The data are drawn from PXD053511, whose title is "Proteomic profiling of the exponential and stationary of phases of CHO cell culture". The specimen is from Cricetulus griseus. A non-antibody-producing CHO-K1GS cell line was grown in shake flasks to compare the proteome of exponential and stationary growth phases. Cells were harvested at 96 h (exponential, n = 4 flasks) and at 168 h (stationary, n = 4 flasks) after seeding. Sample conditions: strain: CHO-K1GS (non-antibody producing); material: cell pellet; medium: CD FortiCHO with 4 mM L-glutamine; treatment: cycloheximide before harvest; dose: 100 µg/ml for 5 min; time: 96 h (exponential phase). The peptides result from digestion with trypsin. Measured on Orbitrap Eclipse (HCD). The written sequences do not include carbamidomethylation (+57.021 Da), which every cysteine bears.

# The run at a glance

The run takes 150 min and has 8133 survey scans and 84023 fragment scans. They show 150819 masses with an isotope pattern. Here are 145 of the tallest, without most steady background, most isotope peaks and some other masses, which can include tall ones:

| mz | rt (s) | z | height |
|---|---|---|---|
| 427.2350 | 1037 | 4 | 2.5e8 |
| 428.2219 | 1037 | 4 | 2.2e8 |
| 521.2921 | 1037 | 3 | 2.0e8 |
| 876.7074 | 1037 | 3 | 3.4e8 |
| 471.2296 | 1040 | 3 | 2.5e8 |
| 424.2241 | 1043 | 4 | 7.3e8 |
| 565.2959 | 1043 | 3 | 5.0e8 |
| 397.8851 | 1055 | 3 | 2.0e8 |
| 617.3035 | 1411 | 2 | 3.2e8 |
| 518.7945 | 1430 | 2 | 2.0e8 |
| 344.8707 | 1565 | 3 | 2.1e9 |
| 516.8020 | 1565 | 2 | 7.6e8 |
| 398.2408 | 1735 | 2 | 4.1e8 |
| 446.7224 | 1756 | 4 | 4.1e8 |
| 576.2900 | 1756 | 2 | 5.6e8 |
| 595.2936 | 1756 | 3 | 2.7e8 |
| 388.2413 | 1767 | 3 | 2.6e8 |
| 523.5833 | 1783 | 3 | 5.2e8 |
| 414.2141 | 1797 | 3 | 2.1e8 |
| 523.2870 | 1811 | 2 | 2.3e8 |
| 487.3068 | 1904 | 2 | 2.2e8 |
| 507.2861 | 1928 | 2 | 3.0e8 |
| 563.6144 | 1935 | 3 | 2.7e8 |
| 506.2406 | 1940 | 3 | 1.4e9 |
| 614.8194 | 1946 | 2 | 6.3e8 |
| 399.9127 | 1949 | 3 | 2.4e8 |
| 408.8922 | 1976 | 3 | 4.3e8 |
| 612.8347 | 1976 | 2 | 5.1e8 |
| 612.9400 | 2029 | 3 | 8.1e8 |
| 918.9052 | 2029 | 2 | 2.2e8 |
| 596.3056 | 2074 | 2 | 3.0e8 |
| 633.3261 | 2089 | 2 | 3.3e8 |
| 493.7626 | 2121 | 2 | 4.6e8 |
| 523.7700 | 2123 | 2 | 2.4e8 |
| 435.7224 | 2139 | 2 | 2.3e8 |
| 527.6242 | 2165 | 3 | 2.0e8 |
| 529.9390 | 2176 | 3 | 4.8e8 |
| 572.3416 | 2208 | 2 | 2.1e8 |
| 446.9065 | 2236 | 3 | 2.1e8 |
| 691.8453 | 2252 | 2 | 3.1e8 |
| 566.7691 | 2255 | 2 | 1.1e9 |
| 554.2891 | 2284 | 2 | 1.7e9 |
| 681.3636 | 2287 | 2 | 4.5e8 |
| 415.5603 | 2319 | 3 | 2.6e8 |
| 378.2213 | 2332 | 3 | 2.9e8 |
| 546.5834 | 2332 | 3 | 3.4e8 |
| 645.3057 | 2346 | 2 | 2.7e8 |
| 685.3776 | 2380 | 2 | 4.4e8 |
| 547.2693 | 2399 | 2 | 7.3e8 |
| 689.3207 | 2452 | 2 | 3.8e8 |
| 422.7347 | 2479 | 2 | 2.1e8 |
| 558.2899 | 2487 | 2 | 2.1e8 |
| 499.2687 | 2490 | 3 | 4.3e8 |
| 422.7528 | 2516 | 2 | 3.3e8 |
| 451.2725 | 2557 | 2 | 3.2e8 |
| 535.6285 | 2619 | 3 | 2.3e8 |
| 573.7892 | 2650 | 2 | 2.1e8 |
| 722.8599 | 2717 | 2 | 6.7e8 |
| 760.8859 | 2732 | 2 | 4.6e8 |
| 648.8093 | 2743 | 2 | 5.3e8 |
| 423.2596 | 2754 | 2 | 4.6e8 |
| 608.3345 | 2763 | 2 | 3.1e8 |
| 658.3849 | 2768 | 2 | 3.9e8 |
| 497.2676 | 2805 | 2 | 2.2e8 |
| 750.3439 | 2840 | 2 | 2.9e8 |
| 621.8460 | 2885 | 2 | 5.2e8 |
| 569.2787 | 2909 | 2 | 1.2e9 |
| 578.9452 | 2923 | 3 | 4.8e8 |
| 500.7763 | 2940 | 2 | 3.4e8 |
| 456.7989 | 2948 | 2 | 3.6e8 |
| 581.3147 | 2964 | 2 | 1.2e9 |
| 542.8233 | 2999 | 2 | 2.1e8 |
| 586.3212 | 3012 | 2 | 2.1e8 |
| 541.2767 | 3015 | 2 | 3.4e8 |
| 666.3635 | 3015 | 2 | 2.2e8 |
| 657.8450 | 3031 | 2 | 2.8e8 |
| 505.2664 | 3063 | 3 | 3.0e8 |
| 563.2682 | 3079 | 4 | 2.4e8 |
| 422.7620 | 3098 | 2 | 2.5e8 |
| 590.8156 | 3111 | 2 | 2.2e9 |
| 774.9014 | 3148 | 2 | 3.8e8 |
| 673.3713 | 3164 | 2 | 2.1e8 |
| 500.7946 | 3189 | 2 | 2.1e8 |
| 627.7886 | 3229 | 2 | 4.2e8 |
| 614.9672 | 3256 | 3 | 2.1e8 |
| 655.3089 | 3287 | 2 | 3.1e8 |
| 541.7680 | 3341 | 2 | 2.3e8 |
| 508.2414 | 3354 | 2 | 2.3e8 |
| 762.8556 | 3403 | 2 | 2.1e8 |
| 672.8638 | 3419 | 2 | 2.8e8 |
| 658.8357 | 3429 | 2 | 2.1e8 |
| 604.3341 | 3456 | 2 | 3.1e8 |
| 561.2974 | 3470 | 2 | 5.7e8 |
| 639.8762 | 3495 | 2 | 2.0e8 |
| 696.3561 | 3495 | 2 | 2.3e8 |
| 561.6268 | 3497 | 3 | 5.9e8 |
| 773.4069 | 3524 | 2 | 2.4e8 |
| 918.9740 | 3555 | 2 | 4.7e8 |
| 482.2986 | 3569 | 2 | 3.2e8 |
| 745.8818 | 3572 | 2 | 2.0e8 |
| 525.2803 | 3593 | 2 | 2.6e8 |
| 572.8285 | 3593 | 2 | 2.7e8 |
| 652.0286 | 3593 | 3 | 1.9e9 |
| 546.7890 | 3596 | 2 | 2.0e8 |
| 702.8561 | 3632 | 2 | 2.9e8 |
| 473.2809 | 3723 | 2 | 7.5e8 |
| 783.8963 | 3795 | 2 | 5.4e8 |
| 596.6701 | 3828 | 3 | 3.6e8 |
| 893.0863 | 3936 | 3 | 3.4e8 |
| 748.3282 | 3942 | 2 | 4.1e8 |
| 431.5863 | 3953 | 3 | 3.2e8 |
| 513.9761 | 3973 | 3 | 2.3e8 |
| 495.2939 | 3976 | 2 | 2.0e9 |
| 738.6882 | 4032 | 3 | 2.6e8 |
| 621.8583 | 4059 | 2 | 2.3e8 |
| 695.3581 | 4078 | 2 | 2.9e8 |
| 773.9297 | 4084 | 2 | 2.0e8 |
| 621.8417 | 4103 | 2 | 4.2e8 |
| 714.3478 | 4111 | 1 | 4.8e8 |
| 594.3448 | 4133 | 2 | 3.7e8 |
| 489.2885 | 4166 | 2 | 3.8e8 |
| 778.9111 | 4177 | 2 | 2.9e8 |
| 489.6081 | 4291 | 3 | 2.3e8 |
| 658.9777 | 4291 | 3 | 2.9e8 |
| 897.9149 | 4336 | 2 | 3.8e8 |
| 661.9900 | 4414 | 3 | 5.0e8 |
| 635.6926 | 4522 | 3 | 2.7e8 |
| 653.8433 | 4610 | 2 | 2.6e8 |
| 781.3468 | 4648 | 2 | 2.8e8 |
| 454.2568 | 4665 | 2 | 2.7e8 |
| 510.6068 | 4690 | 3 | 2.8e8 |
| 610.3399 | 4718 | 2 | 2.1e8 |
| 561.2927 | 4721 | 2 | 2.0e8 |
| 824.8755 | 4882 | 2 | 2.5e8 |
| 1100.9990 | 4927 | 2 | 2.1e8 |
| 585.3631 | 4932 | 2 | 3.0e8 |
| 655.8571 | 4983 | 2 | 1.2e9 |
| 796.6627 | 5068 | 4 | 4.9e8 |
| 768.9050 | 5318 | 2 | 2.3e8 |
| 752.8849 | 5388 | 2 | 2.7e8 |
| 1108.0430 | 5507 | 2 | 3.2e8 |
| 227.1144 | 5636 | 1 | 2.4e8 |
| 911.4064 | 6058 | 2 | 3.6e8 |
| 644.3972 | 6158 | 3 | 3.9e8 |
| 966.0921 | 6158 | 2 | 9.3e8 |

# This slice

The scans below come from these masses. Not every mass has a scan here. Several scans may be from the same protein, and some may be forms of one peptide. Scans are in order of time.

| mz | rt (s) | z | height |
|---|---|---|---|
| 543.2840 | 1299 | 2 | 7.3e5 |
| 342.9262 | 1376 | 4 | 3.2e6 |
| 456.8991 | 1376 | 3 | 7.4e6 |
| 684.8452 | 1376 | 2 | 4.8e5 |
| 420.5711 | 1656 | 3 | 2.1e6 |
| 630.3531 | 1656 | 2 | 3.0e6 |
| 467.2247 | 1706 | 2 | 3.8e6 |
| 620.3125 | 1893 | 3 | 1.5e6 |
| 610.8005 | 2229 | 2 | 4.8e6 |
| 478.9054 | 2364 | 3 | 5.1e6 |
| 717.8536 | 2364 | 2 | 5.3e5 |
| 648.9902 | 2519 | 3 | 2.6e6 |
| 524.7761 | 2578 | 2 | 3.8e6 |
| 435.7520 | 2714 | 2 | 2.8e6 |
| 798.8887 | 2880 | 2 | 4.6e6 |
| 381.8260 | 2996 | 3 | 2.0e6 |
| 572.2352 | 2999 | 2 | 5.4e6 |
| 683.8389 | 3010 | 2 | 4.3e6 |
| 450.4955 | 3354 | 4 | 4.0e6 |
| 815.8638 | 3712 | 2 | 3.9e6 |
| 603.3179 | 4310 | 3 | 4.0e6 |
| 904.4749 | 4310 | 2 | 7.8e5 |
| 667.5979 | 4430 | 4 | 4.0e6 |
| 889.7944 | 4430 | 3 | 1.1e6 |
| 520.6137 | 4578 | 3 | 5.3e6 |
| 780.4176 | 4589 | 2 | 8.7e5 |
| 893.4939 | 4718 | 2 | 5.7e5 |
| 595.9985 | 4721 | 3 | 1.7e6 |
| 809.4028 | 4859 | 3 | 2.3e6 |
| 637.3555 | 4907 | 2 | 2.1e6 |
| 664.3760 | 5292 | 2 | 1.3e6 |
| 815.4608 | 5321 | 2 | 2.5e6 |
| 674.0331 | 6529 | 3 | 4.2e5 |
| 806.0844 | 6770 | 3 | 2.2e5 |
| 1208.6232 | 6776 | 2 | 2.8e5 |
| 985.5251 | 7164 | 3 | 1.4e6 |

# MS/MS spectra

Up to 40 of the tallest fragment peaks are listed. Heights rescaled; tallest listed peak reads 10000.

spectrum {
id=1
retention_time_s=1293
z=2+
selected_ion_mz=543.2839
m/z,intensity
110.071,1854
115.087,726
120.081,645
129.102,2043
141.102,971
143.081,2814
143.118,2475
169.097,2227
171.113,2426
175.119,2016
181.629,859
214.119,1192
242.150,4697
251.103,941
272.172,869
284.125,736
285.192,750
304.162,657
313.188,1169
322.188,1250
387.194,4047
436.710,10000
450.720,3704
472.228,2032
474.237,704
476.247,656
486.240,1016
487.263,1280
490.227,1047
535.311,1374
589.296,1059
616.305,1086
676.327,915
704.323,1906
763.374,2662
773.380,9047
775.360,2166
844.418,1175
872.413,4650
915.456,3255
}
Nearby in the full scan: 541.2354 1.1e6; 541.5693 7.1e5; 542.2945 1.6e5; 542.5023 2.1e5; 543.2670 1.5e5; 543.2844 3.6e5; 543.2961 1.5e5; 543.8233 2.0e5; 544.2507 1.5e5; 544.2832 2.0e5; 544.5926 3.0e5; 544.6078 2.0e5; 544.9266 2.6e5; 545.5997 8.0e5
Possible identities:
1. AVAAPAETEAR, 0.99
Fragment assignments: y1 (175.12); y4 (476.25); y6 (676.33); y7 (773.38); y7++ (387.19); y8 (844.42); y9 (915.46); b2 (171.11); b3 (242.15); b4 (313.19); a2 (143.12); a4 (285.19)
Probable second peptide in the scan: LAHFEPSQR, charge 2, m/z 542.78; its peaks: b3 (322.19); y4 (487.26); y5 (616.31); y6 (763.37)

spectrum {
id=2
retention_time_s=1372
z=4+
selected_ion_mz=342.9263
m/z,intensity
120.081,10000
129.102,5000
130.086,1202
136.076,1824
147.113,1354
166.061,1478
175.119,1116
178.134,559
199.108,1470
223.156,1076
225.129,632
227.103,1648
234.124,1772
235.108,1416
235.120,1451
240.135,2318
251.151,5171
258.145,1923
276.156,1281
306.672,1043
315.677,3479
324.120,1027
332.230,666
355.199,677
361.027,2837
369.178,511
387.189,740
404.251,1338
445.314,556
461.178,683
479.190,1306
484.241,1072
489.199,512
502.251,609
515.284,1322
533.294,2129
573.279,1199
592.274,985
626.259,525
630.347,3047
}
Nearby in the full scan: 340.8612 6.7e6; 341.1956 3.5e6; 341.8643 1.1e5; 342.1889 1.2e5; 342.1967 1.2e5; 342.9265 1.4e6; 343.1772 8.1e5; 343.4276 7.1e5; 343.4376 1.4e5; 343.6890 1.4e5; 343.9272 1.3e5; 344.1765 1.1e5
Possible identities:
1. LHPEDFPEKEK, 0.99
Fragment assignments: y1 (147.11); y2 (276.16); y3 (404.25); y4 (533.29); y5 (630.35); y5++ (315.68); b2 (251.15); b5 (592.27); y1-H2O (129.10); y1-NH3 (130.09); y2-H2O (258.15); y4-H2O (515.28); y5-H2O++ (306.67); a2 (223.16); PE-CO internal (199.11); PE internal (227.10); HP internal (235.12); PEK internal (355.20); EKE-H2O internal (369.18); EKE internal (387.19); HPED internal (479.19); PEKE internal (484.24); PEDF internal (489.20); imm. F (120.08)

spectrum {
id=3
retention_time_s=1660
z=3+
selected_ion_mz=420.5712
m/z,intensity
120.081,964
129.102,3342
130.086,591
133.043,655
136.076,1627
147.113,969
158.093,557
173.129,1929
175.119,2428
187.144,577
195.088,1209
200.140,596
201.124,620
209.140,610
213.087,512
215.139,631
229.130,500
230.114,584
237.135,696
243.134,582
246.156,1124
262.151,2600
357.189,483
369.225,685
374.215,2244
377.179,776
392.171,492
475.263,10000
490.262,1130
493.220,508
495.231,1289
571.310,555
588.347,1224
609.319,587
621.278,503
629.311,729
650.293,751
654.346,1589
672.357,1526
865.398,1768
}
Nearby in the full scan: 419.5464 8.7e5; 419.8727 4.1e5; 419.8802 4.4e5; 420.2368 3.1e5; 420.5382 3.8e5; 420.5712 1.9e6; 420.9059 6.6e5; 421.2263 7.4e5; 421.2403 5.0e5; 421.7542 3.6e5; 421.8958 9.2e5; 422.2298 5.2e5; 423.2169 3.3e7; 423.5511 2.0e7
Possible identities:
1. AKIEETITQAR, 0.99
Fragment assignments: y1 (175.12); y2 (246.16); y3 (374.22); y4 (475.26); y5 (588.35); b2 (200.14); b5 (571.31); b6 (672.36); y1-NH3 (158.09); y2-NH3 (229.13); y3-NH3 (357.19); b6-H2O (654.35); TI-CO internal (187.14); TI internal (215.14); TQ internal (230.11); IE internal (243.13)
Probable second peptide in the scan: HVGSNLCLDSR, charge 3, m/z 419.87; its peaks: b2 (237.14); y2 (262.15); y3 (377.18); y4 (490.26); b5 (495.23); y5 (650.29)

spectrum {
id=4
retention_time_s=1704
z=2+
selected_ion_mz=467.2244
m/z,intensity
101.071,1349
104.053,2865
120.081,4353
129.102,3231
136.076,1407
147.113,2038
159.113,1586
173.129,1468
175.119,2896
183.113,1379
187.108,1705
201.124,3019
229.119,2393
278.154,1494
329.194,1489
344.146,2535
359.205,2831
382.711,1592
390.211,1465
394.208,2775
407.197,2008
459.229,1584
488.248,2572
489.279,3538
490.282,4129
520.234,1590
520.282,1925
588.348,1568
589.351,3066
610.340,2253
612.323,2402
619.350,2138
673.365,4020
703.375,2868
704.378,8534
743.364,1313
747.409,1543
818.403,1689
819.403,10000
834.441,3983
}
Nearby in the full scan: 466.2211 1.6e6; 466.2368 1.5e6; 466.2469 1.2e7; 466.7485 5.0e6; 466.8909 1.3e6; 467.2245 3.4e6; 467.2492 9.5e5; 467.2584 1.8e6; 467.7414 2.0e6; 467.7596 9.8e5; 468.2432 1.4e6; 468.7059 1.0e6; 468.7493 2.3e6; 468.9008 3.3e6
Possible identities:
1. (+42.01)-MMSGRPGR, 0.90
Fragment assignments: y1 (175.12); y3 (329.19); y6-NH3 (612.32); y7-NH3 (743.36); imm. M (104.05)
Probable second peptide in the scan: IDDVVNTR, charge 2, m/z 466.25; its peaks: b2 (229.12); b3 (344.15); y3 (390.21); y4 (489.28); y5 (588.35); y6 (703.38); y7 (818.40)

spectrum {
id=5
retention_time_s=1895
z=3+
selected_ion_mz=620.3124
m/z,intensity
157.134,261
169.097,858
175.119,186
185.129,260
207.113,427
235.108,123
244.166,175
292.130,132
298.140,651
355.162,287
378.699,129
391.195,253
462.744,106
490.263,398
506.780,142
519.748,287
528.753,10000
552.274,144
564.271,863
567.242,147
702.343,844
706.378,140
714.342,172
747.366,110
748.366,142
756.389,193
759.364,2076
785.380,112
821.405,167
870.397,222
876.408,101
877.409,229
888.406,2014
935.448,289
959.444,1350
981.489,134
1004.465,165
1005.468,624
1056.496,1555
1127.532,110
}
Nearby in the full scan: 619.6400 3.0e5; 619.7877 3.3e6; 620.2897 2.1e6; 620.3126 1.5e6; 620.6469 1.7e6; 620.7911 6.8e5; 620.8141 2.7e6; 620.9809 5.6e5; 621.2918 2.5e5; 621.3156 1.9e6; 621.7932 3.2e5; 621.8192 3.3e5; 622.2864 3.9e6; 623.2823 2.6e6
Possible identities:
1. GKKPTEDPANDTVDFPK, 0.90
Fragment assignments: y2 (244.17); y6 (706.38); y7 (821.41); y8 (935.45); y10++ (552.27); b7 (756.39); b7++ (378.70); b9++ (462.74); b2-NH3 (169.10)
Probable second peptide in the scan: IAPAEGPDVSER, charge 2, m/z 620.81; its peaks: y1 (175.12); b2 (185.13); y3 (391.20); y4 (490.26); y6 (702.34); y7 (759.36); y8 (888.41); y9 (959.44); y10 (1056.50); y11 (1127.53)

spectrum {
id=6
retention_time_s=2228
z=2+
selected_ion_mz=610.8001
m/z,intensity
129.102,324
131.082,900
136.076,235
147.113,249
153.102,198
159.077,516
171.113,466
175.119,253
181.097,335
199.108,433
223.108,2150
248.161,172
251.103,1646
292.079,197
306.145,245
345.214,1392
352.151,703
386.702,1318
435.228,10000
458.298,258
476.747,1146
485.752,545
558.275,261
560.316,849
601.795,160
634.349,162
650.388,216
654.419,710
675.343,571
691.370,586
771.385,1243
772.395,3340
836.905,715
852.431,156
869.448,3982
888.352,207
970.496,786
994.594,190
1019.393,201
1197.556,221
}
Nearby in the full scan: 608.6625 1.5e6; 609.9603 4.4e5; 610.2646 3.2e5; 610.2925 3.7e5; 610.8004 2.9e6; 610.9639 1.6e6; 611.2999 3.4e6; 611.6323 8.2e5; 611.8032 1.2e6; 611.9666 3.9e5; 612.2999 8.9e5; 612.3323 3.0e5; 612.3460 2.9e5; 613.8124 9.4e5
Possible identities:
1. SYTPPDGLQSR, 0.99
Fragment assignments: y1 (175.12); y5 (560.32); y6 (675.34); y7 (772.40); y7++ (386.70); y8 (869.45); y8++ (435.23); y9 (970.50); y9++ (485.75); b2 (251.10); b3 (352.15); y9-H2O++ (476.75); y10-H2O++ (558.28); a2 (223.11); prec-H2O++ (601.80); GL internal (171.11); TP-H2O internal (181.10); TP internal (199.11); imm. Y (136.08)

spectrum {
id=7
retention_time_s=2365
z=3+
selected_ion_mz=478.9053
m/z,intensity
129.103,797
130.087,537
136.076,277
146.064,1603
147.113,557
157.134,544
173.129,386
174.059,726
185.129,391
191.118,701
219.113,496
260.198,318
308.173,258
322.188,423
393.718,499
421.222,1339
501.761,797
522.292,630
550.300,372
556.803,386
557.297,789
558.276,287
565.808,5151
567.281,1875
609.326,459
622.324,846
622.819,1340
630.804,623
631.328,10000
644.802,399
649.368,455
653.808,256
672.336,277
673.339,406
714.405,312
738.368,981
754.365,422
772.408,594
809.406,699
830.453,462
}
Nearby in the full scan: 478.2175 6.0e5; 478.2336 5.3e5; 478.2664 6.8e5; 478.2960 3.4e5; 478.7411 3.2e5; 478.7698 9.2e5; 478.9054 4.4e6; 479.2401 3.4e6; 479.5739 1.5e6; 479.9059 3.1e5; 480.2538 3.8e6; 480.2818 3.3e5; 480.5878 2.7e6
Possible identities:
1. (+42.01)-MMSGRPGREPFK, 0.90
Fragment assignments: y1 (147.11); y7 (830.45); y9++ (522.29); y10++ (565.81); y11++ (631.33); y11+++ (421.22); b1 (174.06); b11++ (644.80); y1-H2O (129.10); y1-NH3 (130.09); y10-H2O++ (556.80); y10-NH3++ (557.30); y11-H2O++ (622.32); y11-NH3++ (622.82); a1 (146.06)

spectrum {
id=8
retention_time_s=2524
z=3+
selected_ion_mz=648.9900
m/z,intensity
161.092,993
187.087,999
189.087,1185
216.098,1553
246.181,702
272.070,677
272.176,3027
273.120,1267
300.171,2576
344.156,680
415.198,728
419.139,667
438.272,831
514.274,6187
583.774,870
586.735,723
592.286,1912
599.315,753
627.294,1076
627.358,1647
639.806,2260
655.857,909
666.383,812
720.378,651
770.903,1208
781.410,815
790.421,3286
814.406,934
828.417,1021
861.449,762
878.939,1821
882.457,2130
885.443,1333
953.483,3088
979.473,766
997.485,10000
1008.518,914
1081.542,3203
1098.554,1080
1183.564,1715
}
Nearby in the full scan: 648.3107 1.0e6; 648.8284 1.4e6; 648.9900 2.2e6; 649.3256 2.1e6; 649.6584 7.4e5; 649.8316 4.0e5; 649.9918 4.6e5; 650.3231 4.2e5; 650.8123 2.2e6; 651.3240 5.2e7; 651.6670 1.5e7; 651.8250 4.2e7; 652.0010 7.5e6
Possible identities:
1. STTDTELVNVAHSNTEVK, 0.99
Fragment assignments: y2 (246.18); y7 (814.41); y8 (885.44); y10 (1098.55); y11++ (599.32); y12++ (655.86); y13++ (720.38); y14++ (770.90); y15++ (828.42); y16++ (878.94); b2 (189.09); a2 (161.09)

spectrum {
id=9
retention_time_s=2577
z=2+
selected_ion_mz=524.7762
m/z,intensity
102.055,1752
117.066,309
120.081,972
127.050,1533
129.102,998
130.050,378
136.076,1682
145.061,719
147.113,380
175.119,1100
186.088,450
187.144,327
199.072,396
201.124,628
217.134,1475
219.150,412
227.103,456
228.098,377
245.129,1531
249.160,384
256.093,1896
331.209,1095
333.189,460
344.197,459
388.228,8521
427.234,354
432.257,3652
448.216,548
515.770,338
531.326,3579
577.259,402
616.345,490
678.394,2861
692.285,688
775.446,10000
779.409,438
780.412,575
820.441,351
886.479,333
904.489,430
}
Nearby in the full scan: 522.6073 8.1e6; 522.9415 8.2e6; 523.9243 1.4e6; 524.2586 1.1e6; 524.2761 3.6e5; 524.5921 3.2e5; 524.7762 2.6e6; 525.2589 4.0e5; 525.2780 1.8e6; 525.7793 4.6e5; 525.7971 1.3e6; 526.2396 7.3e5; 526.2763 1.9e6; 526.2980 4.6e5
Possible identities:
1. GSEPFVTGVR, 0.99
Fragment assignments: y1 (175.12); y3 (331.21); y4 (432.26); y5 (531.33); y6 (678.39); y7 (775.45); y7++ (388.23); y8 (904.49); b2 (145.06); y8-H2O (886.48); b2-H2O (127.05); b3-H2O (256.09); a2 (117.07); prec-H2O++ (515.77); VT internal (201.12); PF-CO internal (217.13); EP internal (227.10); PF internal (245.13); PFV internal (344.20); imm. E (102.06); imm. F (120.08)

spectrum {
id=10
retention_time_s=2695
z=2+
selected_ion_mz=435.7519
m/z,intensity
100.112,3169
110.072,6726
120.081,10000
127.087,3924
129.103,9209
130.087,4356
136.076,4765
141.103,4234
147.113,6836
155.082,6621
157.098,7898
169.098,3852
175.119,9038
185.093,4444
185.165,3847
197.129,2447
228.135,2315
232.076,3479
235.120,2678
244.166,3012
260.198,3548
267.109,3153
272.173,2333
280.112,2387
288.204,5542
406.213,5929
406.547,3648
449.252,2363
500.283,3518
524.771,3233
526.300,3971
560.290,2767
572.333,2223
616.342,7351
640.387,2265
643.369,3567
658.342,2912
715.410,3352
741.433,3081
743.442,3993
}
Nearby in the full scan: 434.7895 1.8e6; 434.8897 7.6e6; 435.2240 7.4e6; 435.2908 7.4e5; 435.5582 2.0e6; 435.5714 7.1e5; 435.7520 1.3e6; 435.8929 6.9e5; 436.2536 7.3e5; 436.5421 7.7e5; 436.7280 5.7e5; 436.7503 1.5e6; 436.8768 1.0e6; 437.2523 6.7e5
Possible identities:
1. VQAFHLR, 0.70
2. LVEEGVPK, 0.10
The evidence is split between these peptides.
Fragment assignments under the best match: y1 (175.12); y2 (288.20); y4 (572.33); y5 (643.37); b2 (228.14); imm. H (110.07); imm. F (120.08)

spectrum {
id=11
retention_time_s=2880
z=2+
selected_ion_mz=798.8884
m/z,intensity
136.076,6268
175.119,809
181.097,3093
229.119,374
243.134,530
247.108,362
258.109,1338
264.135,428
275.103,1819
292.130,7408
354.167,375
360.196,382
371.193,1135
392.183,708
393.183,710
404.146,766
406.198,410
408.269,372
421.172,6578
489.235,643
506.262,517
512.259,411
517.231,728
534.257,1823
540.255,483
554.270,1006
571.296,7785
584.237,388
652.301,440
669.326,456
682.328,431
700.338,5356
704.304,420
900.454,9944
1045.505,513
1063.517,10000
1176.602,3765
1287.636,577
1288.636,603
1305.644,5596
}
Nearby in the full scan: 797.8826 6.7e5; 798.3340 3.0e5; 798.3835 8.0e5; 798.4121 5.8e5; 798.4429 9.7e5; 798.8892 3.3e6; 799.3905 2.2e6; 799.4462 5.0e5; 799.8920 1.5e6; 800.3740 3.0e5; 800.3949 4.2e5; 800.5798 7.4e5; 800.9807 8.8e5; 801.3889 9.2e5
Possible identities:
1. YQELYTVEPNNAR, 0.99
Fragment assignments: y1 (175.12); y3 (360.20); y5 (571.30); y6 (700.34); y8 (900.45); y9 (1063.52); y10 (1176.60); y11 (1305.64); b2 (292.13); b3 (421.17); b4 (534.26); y5-NH3 (554.27); y6-H2O (682.33); y9-H2O (1045.51); y11-H2O (1287.64); b2-NH3 (275.10); b3-NH3 (404.15); b4-NH3 (517.23); a2 (264.14); a4 (506.26); VE internal (229.12); EL internal (243.13); QE internal (258.11); QEL internal (371.19); ELY internal (406.20); imm. Y (136.08); y11-H2O isotope (1288.64)

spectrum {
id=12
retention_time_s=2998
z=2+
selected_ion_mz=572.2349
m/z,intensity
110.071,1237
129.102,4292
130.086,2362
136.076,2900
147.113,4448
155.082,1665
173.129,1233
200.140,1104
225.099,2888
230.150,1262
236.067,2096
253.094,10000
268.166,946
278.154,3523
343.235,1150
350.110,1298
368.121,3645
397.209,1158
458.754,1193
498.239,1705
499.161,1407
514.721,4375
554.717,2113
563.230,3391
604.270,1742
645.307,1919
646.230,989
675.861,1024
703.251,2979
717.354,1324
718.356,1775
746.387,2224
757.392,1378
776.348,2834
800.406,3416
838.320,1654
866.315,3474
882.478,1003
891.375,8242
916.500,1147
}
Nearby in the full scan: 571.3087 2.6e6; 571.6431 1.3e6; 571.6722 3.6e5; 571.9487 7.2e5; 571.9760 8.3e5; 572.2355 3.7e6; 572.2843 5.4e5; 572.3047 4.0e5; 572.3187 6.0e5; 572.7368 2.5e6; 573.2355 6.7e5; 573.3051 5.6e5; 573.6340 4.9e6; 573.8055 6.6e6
Possible identities:
1. DHDMFGYMK, 0.99
Fragment assignments: y1 (147.11); y2 (278.15); y4 (498.24); y5 (645.31); y6 (776.35); y7 (891.38); y8++ (514.72); b2 (253.09); b3 (368.12); b4 (499.16); b5 (646.23); b6 (703.25); b7 (866.32); y1-H2O (129.10); y1-NH3 (130.09); b3-H2O (350.11); a2 (225.10); a7 (838.32); prec-H2O++ (563.23); imm. H (110.07); imm. Y (136.08)

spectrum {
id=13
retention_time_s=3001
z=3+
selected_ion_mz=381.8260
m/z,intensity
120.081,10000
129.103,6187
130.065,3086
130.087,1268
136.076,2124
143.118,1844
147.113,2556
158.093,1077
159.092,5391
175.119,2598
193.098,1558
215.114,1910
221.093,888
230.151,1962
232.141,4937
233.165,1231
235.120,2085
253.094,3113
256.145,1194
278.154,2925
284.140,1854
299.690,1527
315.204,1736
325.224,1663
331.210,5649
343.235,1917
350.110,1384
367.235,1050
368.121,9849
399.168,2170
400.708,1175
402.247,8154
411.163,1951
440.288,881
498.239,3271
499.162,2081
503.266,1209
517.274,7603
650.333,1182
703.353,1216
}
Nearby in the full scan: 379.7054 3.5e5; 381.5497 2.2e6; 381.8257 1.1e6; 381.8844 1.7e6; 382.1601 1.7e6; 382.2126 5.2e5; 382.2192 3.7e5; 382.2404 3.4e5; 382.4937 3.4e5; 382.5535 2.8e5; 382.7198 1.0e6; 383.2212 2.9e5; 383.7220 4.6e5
The same neutral mass as scan 12, in a different charge state and at about the same time. Shared peaks include that scan's b2, b3, b4, y1, y2 and y4.
Possible identities:
1. DHDMFGYMK, 0.99
Fragment assignments: y1 (147.11); y2 (278.15); y4 (498.24); b2 (253.09); b3 (368.12); b4 (499.16); y1-H2O (129.10); y1-NH3 (130.09); b3-H2O (350.11); imm. F (120.08); imm. Y (136.08)
Probable second peptide in the scan: TKLPWDAVGR, charge 3, m/z 381.55; its peaks: y1 (175.12); b2 (230.15); y2 (232.14); y3 (331.21); b3 (343.24); y4 (402.25); b4 (440.29); y5 (517.27); y6 (703.35)

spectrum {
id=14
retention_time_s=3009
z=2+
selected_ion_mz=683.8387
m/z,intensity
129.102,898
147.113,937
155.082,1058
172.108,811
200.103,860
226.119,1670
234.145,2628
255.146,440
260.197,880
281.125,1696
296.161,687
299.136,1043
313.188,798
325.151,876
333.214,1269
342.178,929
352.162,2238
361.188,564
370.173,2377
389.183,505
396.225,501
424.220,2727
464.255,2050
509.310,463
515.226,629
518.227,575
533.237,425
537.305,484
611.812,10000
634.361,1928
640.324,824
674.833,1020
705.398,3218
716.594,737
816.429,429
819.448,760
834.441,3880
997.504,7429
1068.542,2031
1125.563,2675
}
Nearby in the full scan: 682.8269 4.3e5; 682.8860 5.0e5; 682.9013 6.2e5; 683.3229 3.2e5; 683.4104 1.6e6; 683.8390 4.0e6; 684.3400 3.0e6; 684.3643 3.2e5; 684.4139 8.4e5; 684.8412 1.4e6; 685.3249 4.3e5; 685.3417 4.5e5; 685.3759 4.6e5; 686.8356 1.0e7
Possible identities:
1. SGPGAYEAGIMVSK, 0.99
Fragment assignments: y1 (147.11); y2 (234.15); y3 (333.21); y4 (464.26); y6 (634.36); y7 (705.40); y8 (834.44); y9 (997.50); y10 (1068.54); y11 (1125.56); y12++ (611.81); y13++ (640.32); b4 (299.14); b5 (370.17); b6 (533.24); y1-H2O (129.10); y8-H2O (816.43); b4-H2O (281.13); b5-H2O (352.16); b6-H2O (515.23); a5 (342.18); prec-H2O++ (674.83); GP internal (155.08); PGA internal (226.12); PGAY internal (389.18); PGAYE internal (518.23)

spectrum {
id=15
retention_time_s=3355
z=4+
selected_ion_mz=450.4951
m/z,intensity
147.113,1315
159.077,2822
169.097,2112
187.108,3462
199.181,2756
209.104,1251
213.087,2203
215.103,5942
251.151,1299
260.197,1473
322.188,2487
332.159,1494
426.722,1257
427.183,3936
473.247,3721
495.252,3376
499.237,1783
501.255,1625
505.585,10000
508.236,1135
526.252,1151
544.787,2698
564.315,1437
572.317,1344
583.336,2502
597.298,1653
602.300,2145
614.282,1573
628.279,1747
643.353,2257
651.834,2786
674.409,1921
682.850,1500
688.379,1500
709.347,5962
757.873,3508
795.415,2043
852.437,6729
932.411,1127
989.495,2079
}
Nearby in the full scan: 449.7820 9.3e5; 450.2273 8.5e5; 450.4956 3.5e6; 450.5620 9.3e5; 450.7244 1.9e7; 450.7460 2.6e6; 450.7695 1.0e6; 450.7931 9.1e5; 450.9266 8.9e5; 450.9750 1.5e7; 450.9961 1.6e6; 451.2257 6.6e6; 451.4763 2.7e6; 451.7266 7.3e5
Possible identities:
1. LLAHLADDLGHAVPNSR, 0.90
Fragment assignments: y4 (473.25); y5 (572.32); y6 (643.35); y13++ (682.85); y14+++ (501.26); a2 (199.18)
Probable second peptide in the scan: VDAPDVDVHGPDWHLK, charge 4, m/z 450.72; its peaks: y1 (147.11); b2 (215.10); y2 (260.20); y4 (583.34); y6 (795.42); y7 (852.44); y8 (989.50)

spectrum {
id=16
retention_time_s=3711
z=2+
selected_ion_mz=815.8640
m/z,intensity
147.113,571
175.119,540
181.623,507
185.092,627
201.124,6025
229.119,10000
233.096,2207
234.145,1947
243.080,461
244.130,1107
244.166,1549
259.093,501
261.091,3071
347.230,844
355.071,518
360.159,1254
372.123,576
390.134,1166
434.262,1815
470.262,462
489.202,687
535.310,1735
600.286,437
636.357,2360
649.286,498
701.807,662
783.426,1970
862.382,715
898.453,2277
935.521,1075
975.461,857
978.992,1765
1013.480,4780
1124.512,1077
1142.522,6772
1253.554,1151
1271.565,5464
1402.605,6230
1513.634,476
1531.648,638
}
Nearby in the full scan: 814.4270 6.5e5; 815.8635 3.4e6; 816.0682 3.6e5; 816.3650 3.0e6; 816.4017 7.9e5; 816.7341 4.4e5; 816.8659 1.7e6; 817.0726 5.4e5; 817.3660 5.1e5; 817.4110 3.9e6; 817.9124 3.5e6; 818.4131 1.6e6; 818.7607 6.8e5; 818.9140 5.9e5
Possible identities:
1. VEMEEDDFTTSLSK, 0.99
Fragment assignments: y1 (147.11); y2 (234.15); y3 (347.23); y4 (434.26); y5 (535.31); y6 (636.36); y7 (783.43); y8 (898.45); y9 (1013.48); y10 (1142.52); y11 (1271.57); y12 (1402.61); y12++ (701.81); y13 (1531.65); b2 (229.12); b3 (360.16); b4 (489.20); y10-H2O (1124.51); y11-H2O (1253.55); y13-H2O (1513.63); a2 (201.12); EM-CO internal (233.10); EM-H2O internal (243.08); EE internal (259.09); EM internal (261.09); EME-H2O internal (372.12); EME internal (390.13)

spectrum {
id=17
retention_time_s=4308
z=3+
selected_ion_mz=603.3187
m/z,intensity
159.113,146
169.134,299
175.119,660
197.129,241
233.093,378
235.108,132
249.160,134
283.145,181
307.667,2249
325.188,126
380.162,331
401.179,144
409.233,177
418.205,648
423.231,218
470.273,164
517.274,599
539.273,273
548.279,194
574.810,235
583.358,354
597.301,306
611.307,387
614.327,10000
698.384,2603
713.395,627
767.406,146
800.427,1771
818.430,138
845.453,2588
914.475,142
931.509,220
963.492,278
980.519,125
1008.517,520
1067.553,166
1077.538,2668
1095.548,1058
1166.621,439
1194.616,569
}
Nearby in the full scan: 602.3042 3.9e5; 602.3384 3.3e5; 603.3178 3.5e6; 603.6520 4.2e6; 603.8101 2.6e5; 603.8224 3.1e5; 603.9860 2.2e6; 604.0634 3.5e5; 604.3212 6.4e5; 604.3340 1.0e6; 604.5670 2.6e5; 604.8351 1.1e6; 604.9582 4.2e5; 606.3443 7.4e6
Possible identities:
1. VRDVLDFYSVPVQDR, 0.99
Fragment assignments: y1 (175.12); y3 (418.21); y4 (517.27); y5 (614.33); y5++ (307.67); y6 (713.40); y7 (800.43); y8 (963.49); b4 (470.27); b5 (583.36); b6 (698.38); b7 (845.45); b7++ (423.23); b8 (1008.52); b9 (1095.55); b9++ (548.28); b10 (1194.62); y3-NH3 (401.18); b9-H2O (1077.54); b9-H2O++ (539.27); a8 (980.52); a9 (1067.55); a10 (1166.62); VP-CO internal (169.13); VP internal (197.13); PVQ internal (325.19)

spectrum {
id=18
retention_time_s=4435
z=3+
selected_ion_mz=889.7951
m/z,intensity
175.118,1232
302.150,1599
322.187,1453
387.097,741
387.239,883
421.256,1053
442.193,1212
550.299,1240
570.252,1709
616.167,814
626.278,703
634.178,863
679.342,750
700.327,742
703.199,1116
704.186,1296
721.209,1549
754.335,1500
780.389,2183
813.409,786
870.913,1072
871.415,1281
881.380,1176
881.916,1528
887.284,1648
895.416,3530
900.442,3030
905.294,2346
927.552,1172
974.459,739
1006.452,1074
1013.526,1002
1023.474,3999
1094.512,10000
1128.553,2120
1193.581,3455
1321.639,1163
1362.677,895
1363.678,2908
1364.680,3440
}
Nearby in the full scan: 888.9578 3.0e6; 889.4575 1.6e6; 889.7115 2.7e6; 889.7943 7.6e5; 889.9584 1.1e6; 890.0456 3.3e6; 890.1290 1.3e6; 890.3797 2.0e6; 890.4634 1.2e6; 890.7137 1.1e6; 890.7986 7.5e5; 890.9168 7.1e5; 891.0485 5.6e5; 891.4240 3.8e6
Possible identities:
1. IKEVLGSSLPSNWQDISLDDSHVK, 0.90
Fragment assignments: y6 (700.33); y7 (813.41); y8 (900.44); y9 (1013.53); y10 (1128.55); y15++ (870.91); b9 (927.55); y15++ isotope (871.42)
Probable second peptide in the scan: QDCDDSPSPSEQQVAQDTEEVFR, charge 3, m/z 889.71; its peaks: y1 (175.12); y2 (322.19); y3 (421.26); y4 (550.30); b5 (634.18); y5 (679.34); b6 (721.21); y6 (780.39); y7 (895.42); b8 (905.29); y8 (1023.47); y9 (1094.51); y10 (1193.58); y11 (1321.64)

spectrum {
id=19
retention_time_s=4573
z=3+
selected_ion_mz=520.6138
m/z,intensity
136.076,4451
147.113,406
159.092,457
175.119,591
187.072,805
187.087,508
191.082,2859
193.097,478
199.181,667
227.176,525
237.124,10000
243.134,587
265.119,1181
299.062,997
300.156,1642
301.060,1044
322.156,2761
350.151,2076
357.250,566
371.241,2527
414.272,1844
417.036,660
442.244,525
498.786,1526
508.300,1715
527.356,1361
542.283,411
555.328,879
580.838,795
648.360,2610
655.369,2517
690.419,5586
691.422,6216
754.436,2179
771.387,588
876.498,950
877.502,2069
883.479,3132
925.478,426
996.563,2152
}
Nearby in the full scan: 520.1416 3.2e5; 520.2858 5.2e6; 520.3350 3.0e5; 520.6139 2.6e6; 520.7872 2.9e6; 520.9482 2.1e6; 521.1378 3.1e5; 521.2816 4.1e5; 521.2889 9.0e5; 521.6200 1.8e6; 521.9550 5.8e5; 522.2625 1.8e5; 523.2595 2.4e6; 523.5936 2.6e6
Possible identities:
1. TYGEILEVFHPVR, 0.99
Fragment assignments: y1 (175.12); y3 (371.24); y4 (508.30); y5 (655.37); y6 (754.44); y7 (883.48); y7++ (442.24); y8 (996.56); y8++ (498.79); y9++ (555.33); y11++ (648.36); b2 (265.12); a2 (237.12); GE internal (187.07); IL-CO internal (199.18); IL internal (227.18); EI internal (243.13); GEI internal (300.16); imm. Y (136.08)
Probable second peptide in the scan: YWYLGPLK, charge 2, m/z 520.28; its peaks: y1 (147.11); b2 (350.15); y3 (357.25); y4 (414.27); y5 (527.36); y6 (690.42); y7 (876.50)

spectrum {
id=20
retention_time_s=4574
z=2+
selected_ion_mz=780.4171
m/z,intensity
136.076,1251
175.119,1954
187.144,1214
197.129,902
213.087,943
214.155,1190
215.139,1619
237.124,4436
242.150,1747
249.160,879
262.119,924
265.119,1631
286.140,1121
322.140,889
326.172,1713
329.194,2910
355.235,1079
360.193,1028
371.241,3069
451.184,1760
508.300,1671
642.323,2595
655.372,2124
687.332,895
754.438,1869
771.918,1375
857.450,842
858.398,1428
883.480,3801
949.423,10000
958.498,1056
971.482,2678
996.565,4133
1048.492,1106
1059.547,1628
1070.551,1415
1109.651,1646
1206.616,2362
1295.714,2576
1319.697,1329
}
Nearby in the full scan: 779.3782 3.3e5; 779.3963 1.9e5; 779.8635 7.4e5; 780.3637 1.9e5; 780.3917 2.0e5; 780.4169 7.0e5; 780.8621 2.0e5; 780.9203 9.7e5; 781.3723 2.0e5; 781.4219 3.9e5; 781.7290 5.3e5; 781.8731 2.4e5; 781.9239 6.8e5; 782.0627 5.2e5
The same neutral mass as scan 19, at another charge and at about the same time. Shared peaks include that scan's b2, y1, y3, y4, y5, y6, y7 and y8.
Possible identities:
1. TYGEILEVFHPVR, 0.99
Fragment assignments: y1 (175.12); y3 (371.24); y4 (508.30); y5 (655.37); y6 (754.44); y7 (883.48); y8 (996.57); y9 (1109.65); y11 (1295.71); b2 (265.12); b3 (322.14); b4 (451.18); a2 (237.12); PV internal (197.13); imm. Y (136.08)
Probable second peptide in the scan: LYTLVLTDPDAPSR, charge 2, m/z 780.92; its peaks: y6 (642.32); y8 (858.40); y9 (971.48); y10 (1070.55)

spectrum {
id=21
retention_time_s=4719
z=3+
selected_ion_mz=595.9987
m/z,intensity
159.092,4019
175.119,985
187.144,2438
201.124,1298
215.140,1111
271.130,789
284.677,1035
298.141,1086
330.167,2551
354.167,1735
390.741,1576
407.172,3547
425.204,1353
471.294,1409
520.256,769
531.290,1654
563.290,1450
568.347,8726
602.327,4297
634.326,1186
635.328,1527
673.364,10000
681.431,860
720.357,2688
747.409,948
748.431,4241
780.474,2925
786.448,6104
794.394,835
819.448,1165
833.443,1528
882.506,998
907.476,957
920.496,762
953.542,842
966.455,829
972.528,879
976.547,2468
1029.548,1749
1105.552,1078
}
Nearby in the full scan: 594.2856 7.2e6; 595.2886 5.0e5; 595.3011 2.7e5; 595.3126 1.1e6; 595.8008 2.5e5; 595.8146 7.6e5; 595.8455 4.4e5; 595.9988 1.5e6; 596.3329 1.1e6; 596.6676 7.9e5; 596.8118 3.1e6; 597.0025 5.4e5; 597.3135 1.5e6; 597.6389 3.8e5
Possible identities:
1. SKFDELIASNLPPNLK, 0.90
Fragment assignments: y4 (471.29); y5 (568.35); y5++ (284.68); y6 (681.43); y8 (882.51); y9 (953.54); b6 (720.36); b7 (833.44); b10 (1105.55)
Probable second peptide in the scan: YGWLAALQDR, charge 2, m/z 596.81; its peaks: y1 (175.12); b3 (407.17); b4 (520.26); y4 (531.29); y5 (602.33); y6 (673.36); y7 (786.45); y8 (972.53); y9 (1029.55)

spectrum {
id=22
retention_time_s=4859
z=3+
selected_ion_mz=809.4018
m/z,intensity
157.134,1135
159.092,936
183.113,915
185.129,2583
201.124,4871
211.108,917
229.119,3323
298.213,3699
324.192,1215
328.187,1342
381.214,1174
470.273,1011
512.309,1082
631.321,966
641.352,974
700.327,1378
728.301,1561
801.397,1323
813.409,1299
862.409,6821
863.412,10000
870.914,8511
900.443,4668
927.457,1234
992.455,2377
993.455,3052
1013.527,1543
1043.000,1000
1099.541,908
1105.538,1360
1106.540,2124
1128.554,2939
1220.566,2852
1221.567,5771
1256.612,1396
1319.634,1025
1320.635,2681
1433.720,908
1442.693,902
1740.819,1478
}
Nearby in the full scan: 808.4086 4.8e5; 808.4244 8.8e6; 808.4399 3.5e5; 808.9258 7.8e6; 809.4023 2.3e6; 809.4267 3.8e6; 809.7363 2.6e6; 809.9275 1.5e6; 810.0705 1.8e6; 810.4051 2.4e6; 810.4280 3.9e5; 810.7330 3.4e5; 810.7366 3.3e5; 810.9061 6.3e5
Compared with scan 18, the neutral mass is about 241.18 Da lighter. Recurring here: scan 18's y6, y7, y8, y9, y10 and y15++.
Possible identities:
1. EVLGSSLPSNWQDISLDDSHVK, 0.99
Fragment assignments: y4 (470.27); y6 (700.33); y7 (813.41); y8 (900.44); y9 (1013.53); y10 (1128.55); y11 (1256.61); y12 (1442.69); y15 (1740.82); y15++ (870.91); y16++ (927.46); y19++ (1043.00); y20++ (1099.54); b2 (229.12); b2-H2O (211.11); b3-H2O (324.19); b4-H2O (381.21); a2 (201.12); PSNWQD internal (728.30); imm. W (159.09)

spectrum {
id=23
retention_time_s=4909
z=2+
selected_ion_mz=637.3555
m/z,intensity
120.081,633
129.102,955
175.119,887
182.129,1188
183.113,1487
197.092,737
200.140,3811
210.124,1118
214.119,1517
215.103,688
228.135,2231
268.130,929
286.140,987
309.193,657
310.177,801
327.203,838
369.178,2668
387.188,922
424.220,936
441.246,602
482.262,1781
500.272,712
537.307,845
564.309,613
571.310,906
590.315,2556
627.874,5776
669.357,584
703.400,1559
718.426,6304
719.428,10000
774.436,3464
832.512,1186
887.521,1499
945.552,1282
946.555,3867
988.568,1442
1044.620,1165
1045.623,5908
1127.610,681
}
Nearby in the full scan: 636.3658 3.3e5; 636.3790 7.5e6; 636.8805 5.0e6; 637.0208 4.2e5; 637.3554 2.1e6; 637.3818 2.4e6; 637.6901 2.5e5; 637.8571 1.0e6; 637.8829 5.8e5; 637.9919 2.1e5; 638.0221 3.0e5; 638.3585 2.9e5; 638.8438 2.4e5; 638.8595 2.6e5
Possible identities:
1. (+42.01)-ATATIALGADSIK, 0.99
Fragment assignments: y6 (590.32); y7 (703.40); y8 (774.44); y9 (887.52); y10 (988.57); b2 (215.10); b3 (286.14); b4 (387.19); b5 (500.27); b6 (571.31); y1-H2O (129.10); b2-H2O (197.09); b3-H2O (268.13); b4-H2O (369.18); b5-H2O (482.26)
Probable second peptide in the scan: QVVNIPSFIVR, charge 2, m/z 636.38; its peaks: y1 (175.12); b2 (228.14); b3 (327.20); b4 (441.25); y6 (718.43); y8 (945.55); y9 (1044.62)

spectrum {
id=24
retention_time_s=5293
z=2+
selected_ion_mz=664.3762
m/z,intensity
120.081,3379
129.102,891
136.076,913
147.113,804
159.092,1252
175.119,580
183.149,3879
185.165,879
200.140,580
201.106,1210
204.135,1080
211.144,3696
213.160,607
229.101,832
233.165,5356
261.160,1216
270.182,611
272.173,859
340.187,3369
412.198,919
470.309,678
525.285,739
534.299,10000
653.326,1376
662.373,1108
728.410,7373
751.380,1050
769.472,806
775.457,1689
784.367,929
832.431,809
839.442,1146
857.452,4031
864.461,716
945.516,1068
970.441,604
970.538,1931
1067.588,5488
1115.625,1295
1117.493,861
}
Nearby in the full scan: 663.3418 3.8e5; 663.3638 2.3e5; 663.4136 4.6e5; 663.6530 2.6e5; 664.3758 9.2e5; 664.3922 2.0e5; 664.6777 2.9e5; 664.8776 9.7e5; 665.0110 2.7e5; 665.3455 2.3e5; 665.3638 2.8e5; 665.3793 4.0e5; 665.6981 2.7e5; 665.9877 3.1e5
Possible identities:
1. FIPLEPWQIGK, 0.99
Fragment assignments: y1 (147.11); y2 (204.14); y6 (728.41); y7 (857.45); y8 (970.54); y9 (1067.59); y9++ (534.30); b2 (261.16); y1-H2O (129.10); y7-H2O (839.44); a2 (233.17); IP-CO internal (183.15); IP internal (211.14); PLE internal (340.19); PWQ internal (412.20); PWQI internal (525.29); PLEPWQ internal (751.38); imm. F (120.08); imm. W (159.09)

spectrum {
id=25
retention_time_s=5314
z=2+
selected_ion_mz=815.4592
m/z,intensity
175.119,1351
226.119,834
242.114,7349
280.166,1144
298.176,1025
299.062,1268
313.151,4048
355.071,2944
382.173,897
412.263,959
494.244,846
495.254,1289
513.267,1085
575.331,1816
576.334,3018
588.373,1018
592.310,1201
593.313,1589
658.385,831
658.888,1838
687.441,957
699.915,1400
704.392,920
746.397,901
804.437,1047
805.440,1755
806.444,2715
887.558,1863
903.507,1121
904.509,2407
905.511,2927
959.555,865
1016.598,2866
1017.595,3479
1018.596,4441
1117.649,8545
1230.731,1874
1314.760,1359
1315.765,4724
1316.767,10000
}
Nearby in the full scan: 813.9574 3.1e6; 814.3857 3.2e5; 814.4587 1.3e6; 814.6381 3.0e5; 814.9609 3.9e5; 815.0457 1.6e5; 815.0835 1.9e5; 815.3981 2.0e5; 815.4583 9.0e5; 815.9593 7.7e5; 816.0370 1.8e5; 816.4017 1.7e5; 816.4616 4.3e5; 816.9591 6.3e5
Possible identities:
1. SSGPALTESLVQTLVK, 0.90
Fragment assignments: y5 (588.37); y6 (687.44); y8 (887.56); y9 (1016.60); y10 (1117.65); y11 (1230.73); y13++ (699.92); b6 (513.27); b5-H2O (382.17); b6-H2O (495.25); GPA internal (226.12); SGP internal (242.11); SGPA internal (313.15); y9 isotope (1017.60); y9 2nd isotope (1018.60)

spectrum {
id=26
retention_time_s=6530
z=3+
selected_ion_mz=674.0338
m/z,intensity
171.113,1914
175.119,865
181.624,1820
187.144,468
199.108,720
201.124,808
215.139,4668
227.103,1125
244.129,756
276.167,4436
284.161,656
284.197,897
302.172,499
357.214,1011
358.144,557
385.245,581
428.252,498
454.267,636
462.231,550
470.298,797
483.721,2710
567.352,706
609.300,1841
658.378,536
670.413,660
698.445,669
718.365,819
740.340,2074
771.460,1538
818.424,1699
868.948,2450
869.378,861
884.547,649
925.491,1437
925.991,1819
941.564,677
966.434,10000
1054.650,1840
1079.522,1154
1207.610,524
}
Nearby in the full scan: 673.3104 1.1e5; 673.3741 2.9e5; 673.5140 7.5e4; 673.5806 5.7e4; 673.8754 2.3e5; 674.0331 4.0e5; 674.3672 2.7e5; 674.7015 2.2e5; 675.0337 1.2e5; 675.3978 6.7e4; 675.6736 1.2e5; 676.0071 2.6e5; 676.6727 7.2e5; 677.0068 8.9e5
Possible identities:
1. AVITSLLDKIPEMFADTR, 0.99
Fragment assignments: y1 (175.12); y2 (276.17); y4 (462.23); y5 (609.30); y6 (740.34); y7 (869.38); y8 (966.43); y8++ (483.72); y9 (1079.52); y10 (1207.61); y12++ (718.37); y14++ (818.42); y15++ (868.95); y16++ (925.49); b2 (171.11); b3 (284.20); b4 (385.25); b7 (698.45); b9 (941.56); b10 (1054.65); b5-H2O (454.27); b6-H2O (567.35); IT-CO internal (187.14); PE-CO internal (199.11); SL internal (201.12); IT internal (215.14); PE internal (227.10); DK internal (244.13); ITS-H2O internal (284.16); ITS internal (302.17); LDK internal (357.21); PEM internal (358.14); LLDK internal (470.30); y16++ isotope (925.99)

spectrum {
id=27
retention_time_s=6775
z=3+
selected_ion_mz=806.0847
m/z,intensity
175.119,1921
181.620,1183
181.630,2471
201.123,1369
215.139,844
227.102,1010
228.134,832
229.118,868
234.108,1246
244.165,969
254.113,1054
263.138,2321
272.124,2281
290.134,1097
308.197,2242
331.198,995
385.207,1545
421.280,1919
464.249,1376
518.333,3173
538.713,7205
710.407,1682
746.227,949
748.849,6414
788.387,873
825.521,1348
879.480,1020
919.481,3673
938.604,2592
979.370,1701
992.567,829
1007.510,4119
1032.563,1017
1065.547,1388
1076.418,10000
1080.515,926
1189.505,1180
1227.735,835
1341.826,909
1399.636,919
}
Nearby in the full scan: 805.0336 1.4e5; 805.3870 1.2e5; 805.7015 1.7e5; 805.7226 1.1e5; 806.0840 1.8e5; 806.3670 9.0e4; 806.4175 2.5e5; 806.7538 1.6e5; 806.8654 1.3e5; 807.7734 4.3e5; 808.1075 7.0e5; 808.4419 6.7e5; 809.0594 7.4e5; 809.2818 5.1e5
Possible identities:
1. TSTLPPLPLPPLLPGDDDMDSPK, 0.90
Fragment assignments: y2 (244.17); y3 (331.20); y9 (979.37); y10 (1076.42); y10++ (538.71); y11 (1189.51); y13 (1399.64); y14++ (748.85); y19++ (1007.51); b3 (290.13); b7 (710.41); b12 (1227.74); b3-H2O (272.12); b4-H2O (385.21); TL internal (215.14); LPP internal (308.20); LPPL internal (421.28); PPLPL internal (518.33)

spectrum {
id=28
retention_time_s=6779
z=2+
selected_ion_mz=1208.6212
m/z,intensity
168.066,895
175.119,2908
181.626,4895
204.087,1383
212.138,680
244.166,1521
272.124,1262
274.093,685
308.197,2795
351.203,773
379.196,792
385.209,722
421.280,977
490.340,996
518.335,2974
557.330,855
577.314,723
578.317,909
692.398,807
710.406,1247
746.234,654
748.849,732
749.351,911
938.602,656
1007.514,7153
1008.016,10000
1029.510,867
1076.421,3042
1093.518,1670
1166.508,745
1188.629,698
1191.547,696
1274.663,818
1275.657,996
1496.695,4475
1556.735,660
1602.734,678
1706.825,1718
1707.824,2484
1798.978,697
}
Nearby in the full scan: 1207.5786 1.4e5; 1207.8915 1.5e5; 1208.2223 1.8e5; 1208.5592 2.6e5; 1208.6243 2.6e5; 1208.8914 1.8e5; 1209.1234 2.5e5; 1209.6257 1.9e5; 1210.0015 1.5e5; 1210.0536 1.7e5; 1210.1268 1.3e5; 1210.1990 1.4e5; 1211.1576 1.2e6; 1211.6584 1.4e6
Same neutral mass as scan 27, at another charge and at about the same time. Shared peaks include that scan's b7, y2, y10, y14++ and y19++.
Possible identities:
1. TSTLPPLPLPPLLPGDDDMDSPK, 0.60
Fragment assignments: y2 (244.17); y10 (1076.42); y14 (1496.70); y14++ (748.85); y16 (1706.83); y19++ (1007.51); b7 (710.41); b3-H2O (272.12); b4-H2O (385.21); b7-H2O (692.40); LPP internal (308.20); LPPL internal (421.28); PPLPL internal (518.34); y14++ isotope (749.35); y19++ isotope (1008.02); y16 isotope (1707.82)

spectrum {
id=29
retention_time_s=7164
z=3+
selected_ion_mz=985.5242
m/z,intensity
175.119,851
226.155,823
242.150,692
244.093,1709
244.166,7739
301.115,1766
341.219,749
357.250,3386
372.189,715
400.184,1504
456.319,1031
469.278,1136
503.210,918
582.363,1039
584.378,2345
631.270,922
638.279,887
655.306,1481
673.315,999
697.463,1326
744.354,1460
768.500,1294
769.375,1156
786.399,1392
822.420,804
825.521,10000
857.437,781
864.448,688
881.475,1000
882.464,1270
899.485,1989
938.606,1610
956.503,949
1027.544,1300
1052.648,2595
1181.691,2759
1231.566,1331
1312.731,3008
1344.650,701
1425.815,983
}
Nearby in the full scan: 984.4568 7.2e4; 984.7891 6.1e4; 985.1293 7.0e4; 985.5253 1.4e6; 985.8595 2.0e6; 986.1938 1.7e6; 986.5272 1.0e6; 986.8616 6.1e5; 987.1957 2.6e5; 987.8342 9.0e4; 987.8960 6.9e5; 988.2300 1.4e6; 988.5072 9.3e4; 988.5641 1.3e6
Possible identities:
1. NEGVSSVLLGASSAEQLMENIGAIQVLPK, 0.99
Fragment assignments: y2 (244.17); y3 (357.25); y4 (456.32); y5 (584.38); y6 (697.46); y7 (768.50); y8 (825.52); y9 (938.61); y10 (1052.65); y11 (1181.69); y12 (1312.73); y13 (1425.82); b2 (244.09); b3 (301.12); b4 (400.18); b7 (673.32); b8 (786.40); b9 (899.49); b10 (956.50); b11 (1027.54); y2-H2O (226.16); b7-H2O (655.31); b8-NH3 (769.38); b9-H2O (881.48); b9-NH3 (882.46); a4 (372.19); QL internal (242.15); IQV internal (341.22)

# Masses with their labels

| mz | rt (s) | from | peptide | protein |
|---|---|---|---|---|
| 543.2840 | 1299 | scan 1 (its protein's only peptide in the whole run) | AVAAPAETEAR | Rsbn1l (rests on one peptide) |
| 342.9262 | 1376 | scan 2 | LHPEDFPEKEK | Ndufc2 |
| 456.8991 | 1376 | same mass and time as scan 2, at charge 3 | LHPEDFPEKEK | Ndufc2 |
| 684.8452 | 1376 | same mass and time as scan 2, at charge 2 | LHPEDFPEKEK | Ndufc2 |
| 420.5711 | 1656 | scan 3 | AKIEETITQAR | Cacna2d1 |
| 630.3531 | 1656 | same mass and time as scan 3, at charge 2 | AKIEETITQAR | Cacna2d1 |
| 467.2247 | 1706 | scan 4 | (+42.01)-MMSGRPGR | Ndufc2 |
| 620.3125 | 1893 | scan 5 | GKKPTEDPANDTVDFPK | Ctnnd1 |
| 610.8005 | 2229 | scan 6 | SYTPPDGLQSR | Mrpl50 |
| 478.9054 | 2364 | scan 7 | (+42.01)-MMSGRPGREPFK | Ndufc2 |
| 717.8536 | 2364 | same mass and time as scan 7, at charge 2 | (+42.01)-MMSGRPGREPFK | Ndufc2 |
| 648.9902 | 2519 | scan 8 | STTDTELVNVAHSNTEVK | Cdk12 |
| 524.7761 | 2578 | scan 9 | GSEPFVTGVR | Sec24c |
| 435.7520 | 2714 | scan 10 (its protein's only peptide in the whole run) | VQAFHLR (uncertain) | Cilia- and flagella-associated protein 74 (A0A061IH70), if the peptide is right (rests on one peptide) |
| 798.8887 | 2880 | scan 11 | YQELYTVEPNNAR | Cacna2d1 |
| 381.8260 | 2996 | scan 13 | DHDMFGYMK | Ndufc2 |
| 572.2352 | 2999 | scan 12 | DHDMFGYMK | Ndufc2 |
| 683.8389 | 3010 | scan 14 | SGPGAYEAGIMVSK | Cacna2d1 |
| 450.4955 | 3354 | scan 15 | LLAHLADDLGHAVPNSR | Mrpl50 |
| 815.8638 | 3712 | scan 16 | VEMEEDDFTTSLSK | Cacna2d1 |
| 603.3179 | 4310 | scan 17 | VRDVLDFYSVPVQDR | Mrpl50 |
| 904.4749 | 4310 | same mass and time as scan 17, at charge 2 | VRDVLDFYSVPVQDR | Mrpl50 |
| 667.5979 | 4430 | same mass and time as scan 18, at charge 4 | IKEVLGSSLPSNWQDISLDDSHVK | Mrpl50 |
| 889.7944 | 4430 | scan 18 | IKEVLGSSLPSNWQDISLDDSHVK | Mrpl50 |
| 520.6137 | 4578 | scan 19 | TYGEILEVFHPVR | Ndufc2 |
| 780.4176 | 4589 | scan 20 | TYGEILEVFHPVR | Ndufc2 |
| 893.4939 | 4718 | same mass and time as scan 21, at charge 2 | SKFDELIASNLPPNLK | Mrpl50 |
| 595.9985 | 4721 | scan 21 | SKFDELIASNLPPNLK | Mrpl50 |
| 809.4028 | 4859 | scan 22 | EVLGSSLPSNWQDISLDDSHVK | Mrpl50 |
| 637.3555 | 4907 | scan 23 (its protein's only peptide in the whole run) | (+42.01)-ATATIALGADSIK | Puf60 (rests on one peptide) |
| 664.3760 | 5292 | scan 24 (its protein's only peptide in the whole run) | FIPLEPWQIGK | D-dopachrome decarboxylase (G3HY03) (rests on one peptide) |
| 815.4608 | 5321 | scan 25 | SSGPALTESLVQTLVK | Cdk12 |
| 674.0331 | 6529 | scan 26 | AVITSLLDKIPEMFADTR | Sec24c |
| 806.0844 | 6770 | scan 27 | TSTLPPLPLPPLLPGDDDMDSPK | Cdk12 |
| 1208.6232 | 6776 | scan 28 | TSTLPPLPLPPLLPGDDDMDSPK (uncertain) | Cdk12, if the peptide is right |
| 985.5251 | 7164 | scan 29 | NEGVSSVLLGASSAEQLMENIGAIQVLPK | Kcnab2 |

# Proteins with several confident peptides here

- Scans 2, 4, 7, 12, 13, 19 and 20: 5 peptides of NADH dehydrogenase [ubiquinone] 1 subunit C2 (Ndufc2, G3I5D2). These scans cover residues 1-12, 87-106 and 108-120 of its 120 residues.
- Scans 3, 11, 14 and 16: 4 peptides of Calcium channel, voltage-dependent, alpha2/delta subunit 1 (Cacna2d1, A0A8C2LHS8). These scans cover residues 64-76, 633-643, 783-796 and 958-971 of its 1103 residues.
- Scans 6, 15, 17, 18, 21 and 22: 6 peptides of Large ribosomal subunit protein mL50 (Mrpl50, A0A3L7I2Z5). These scans cover residues 60-70, 75-98, 101-117 and 124-154 of its 159 residues.
- Scans 8, 25 and 27: 3 peptides of Cyclin-dependent kinase 12 (Cdk12, A0A9J7JTL3). These scans cover residues 453-470, 620-642 and 1353-1368 of its 1486 residues. Scan 28 may belong here too.
- Scans 9 and 26: 2 peptides of Protein transport protein Sec24C (Sec24c, G3GWP1). These scans cover residues 342-351 and 597-614 of its 1095 residues.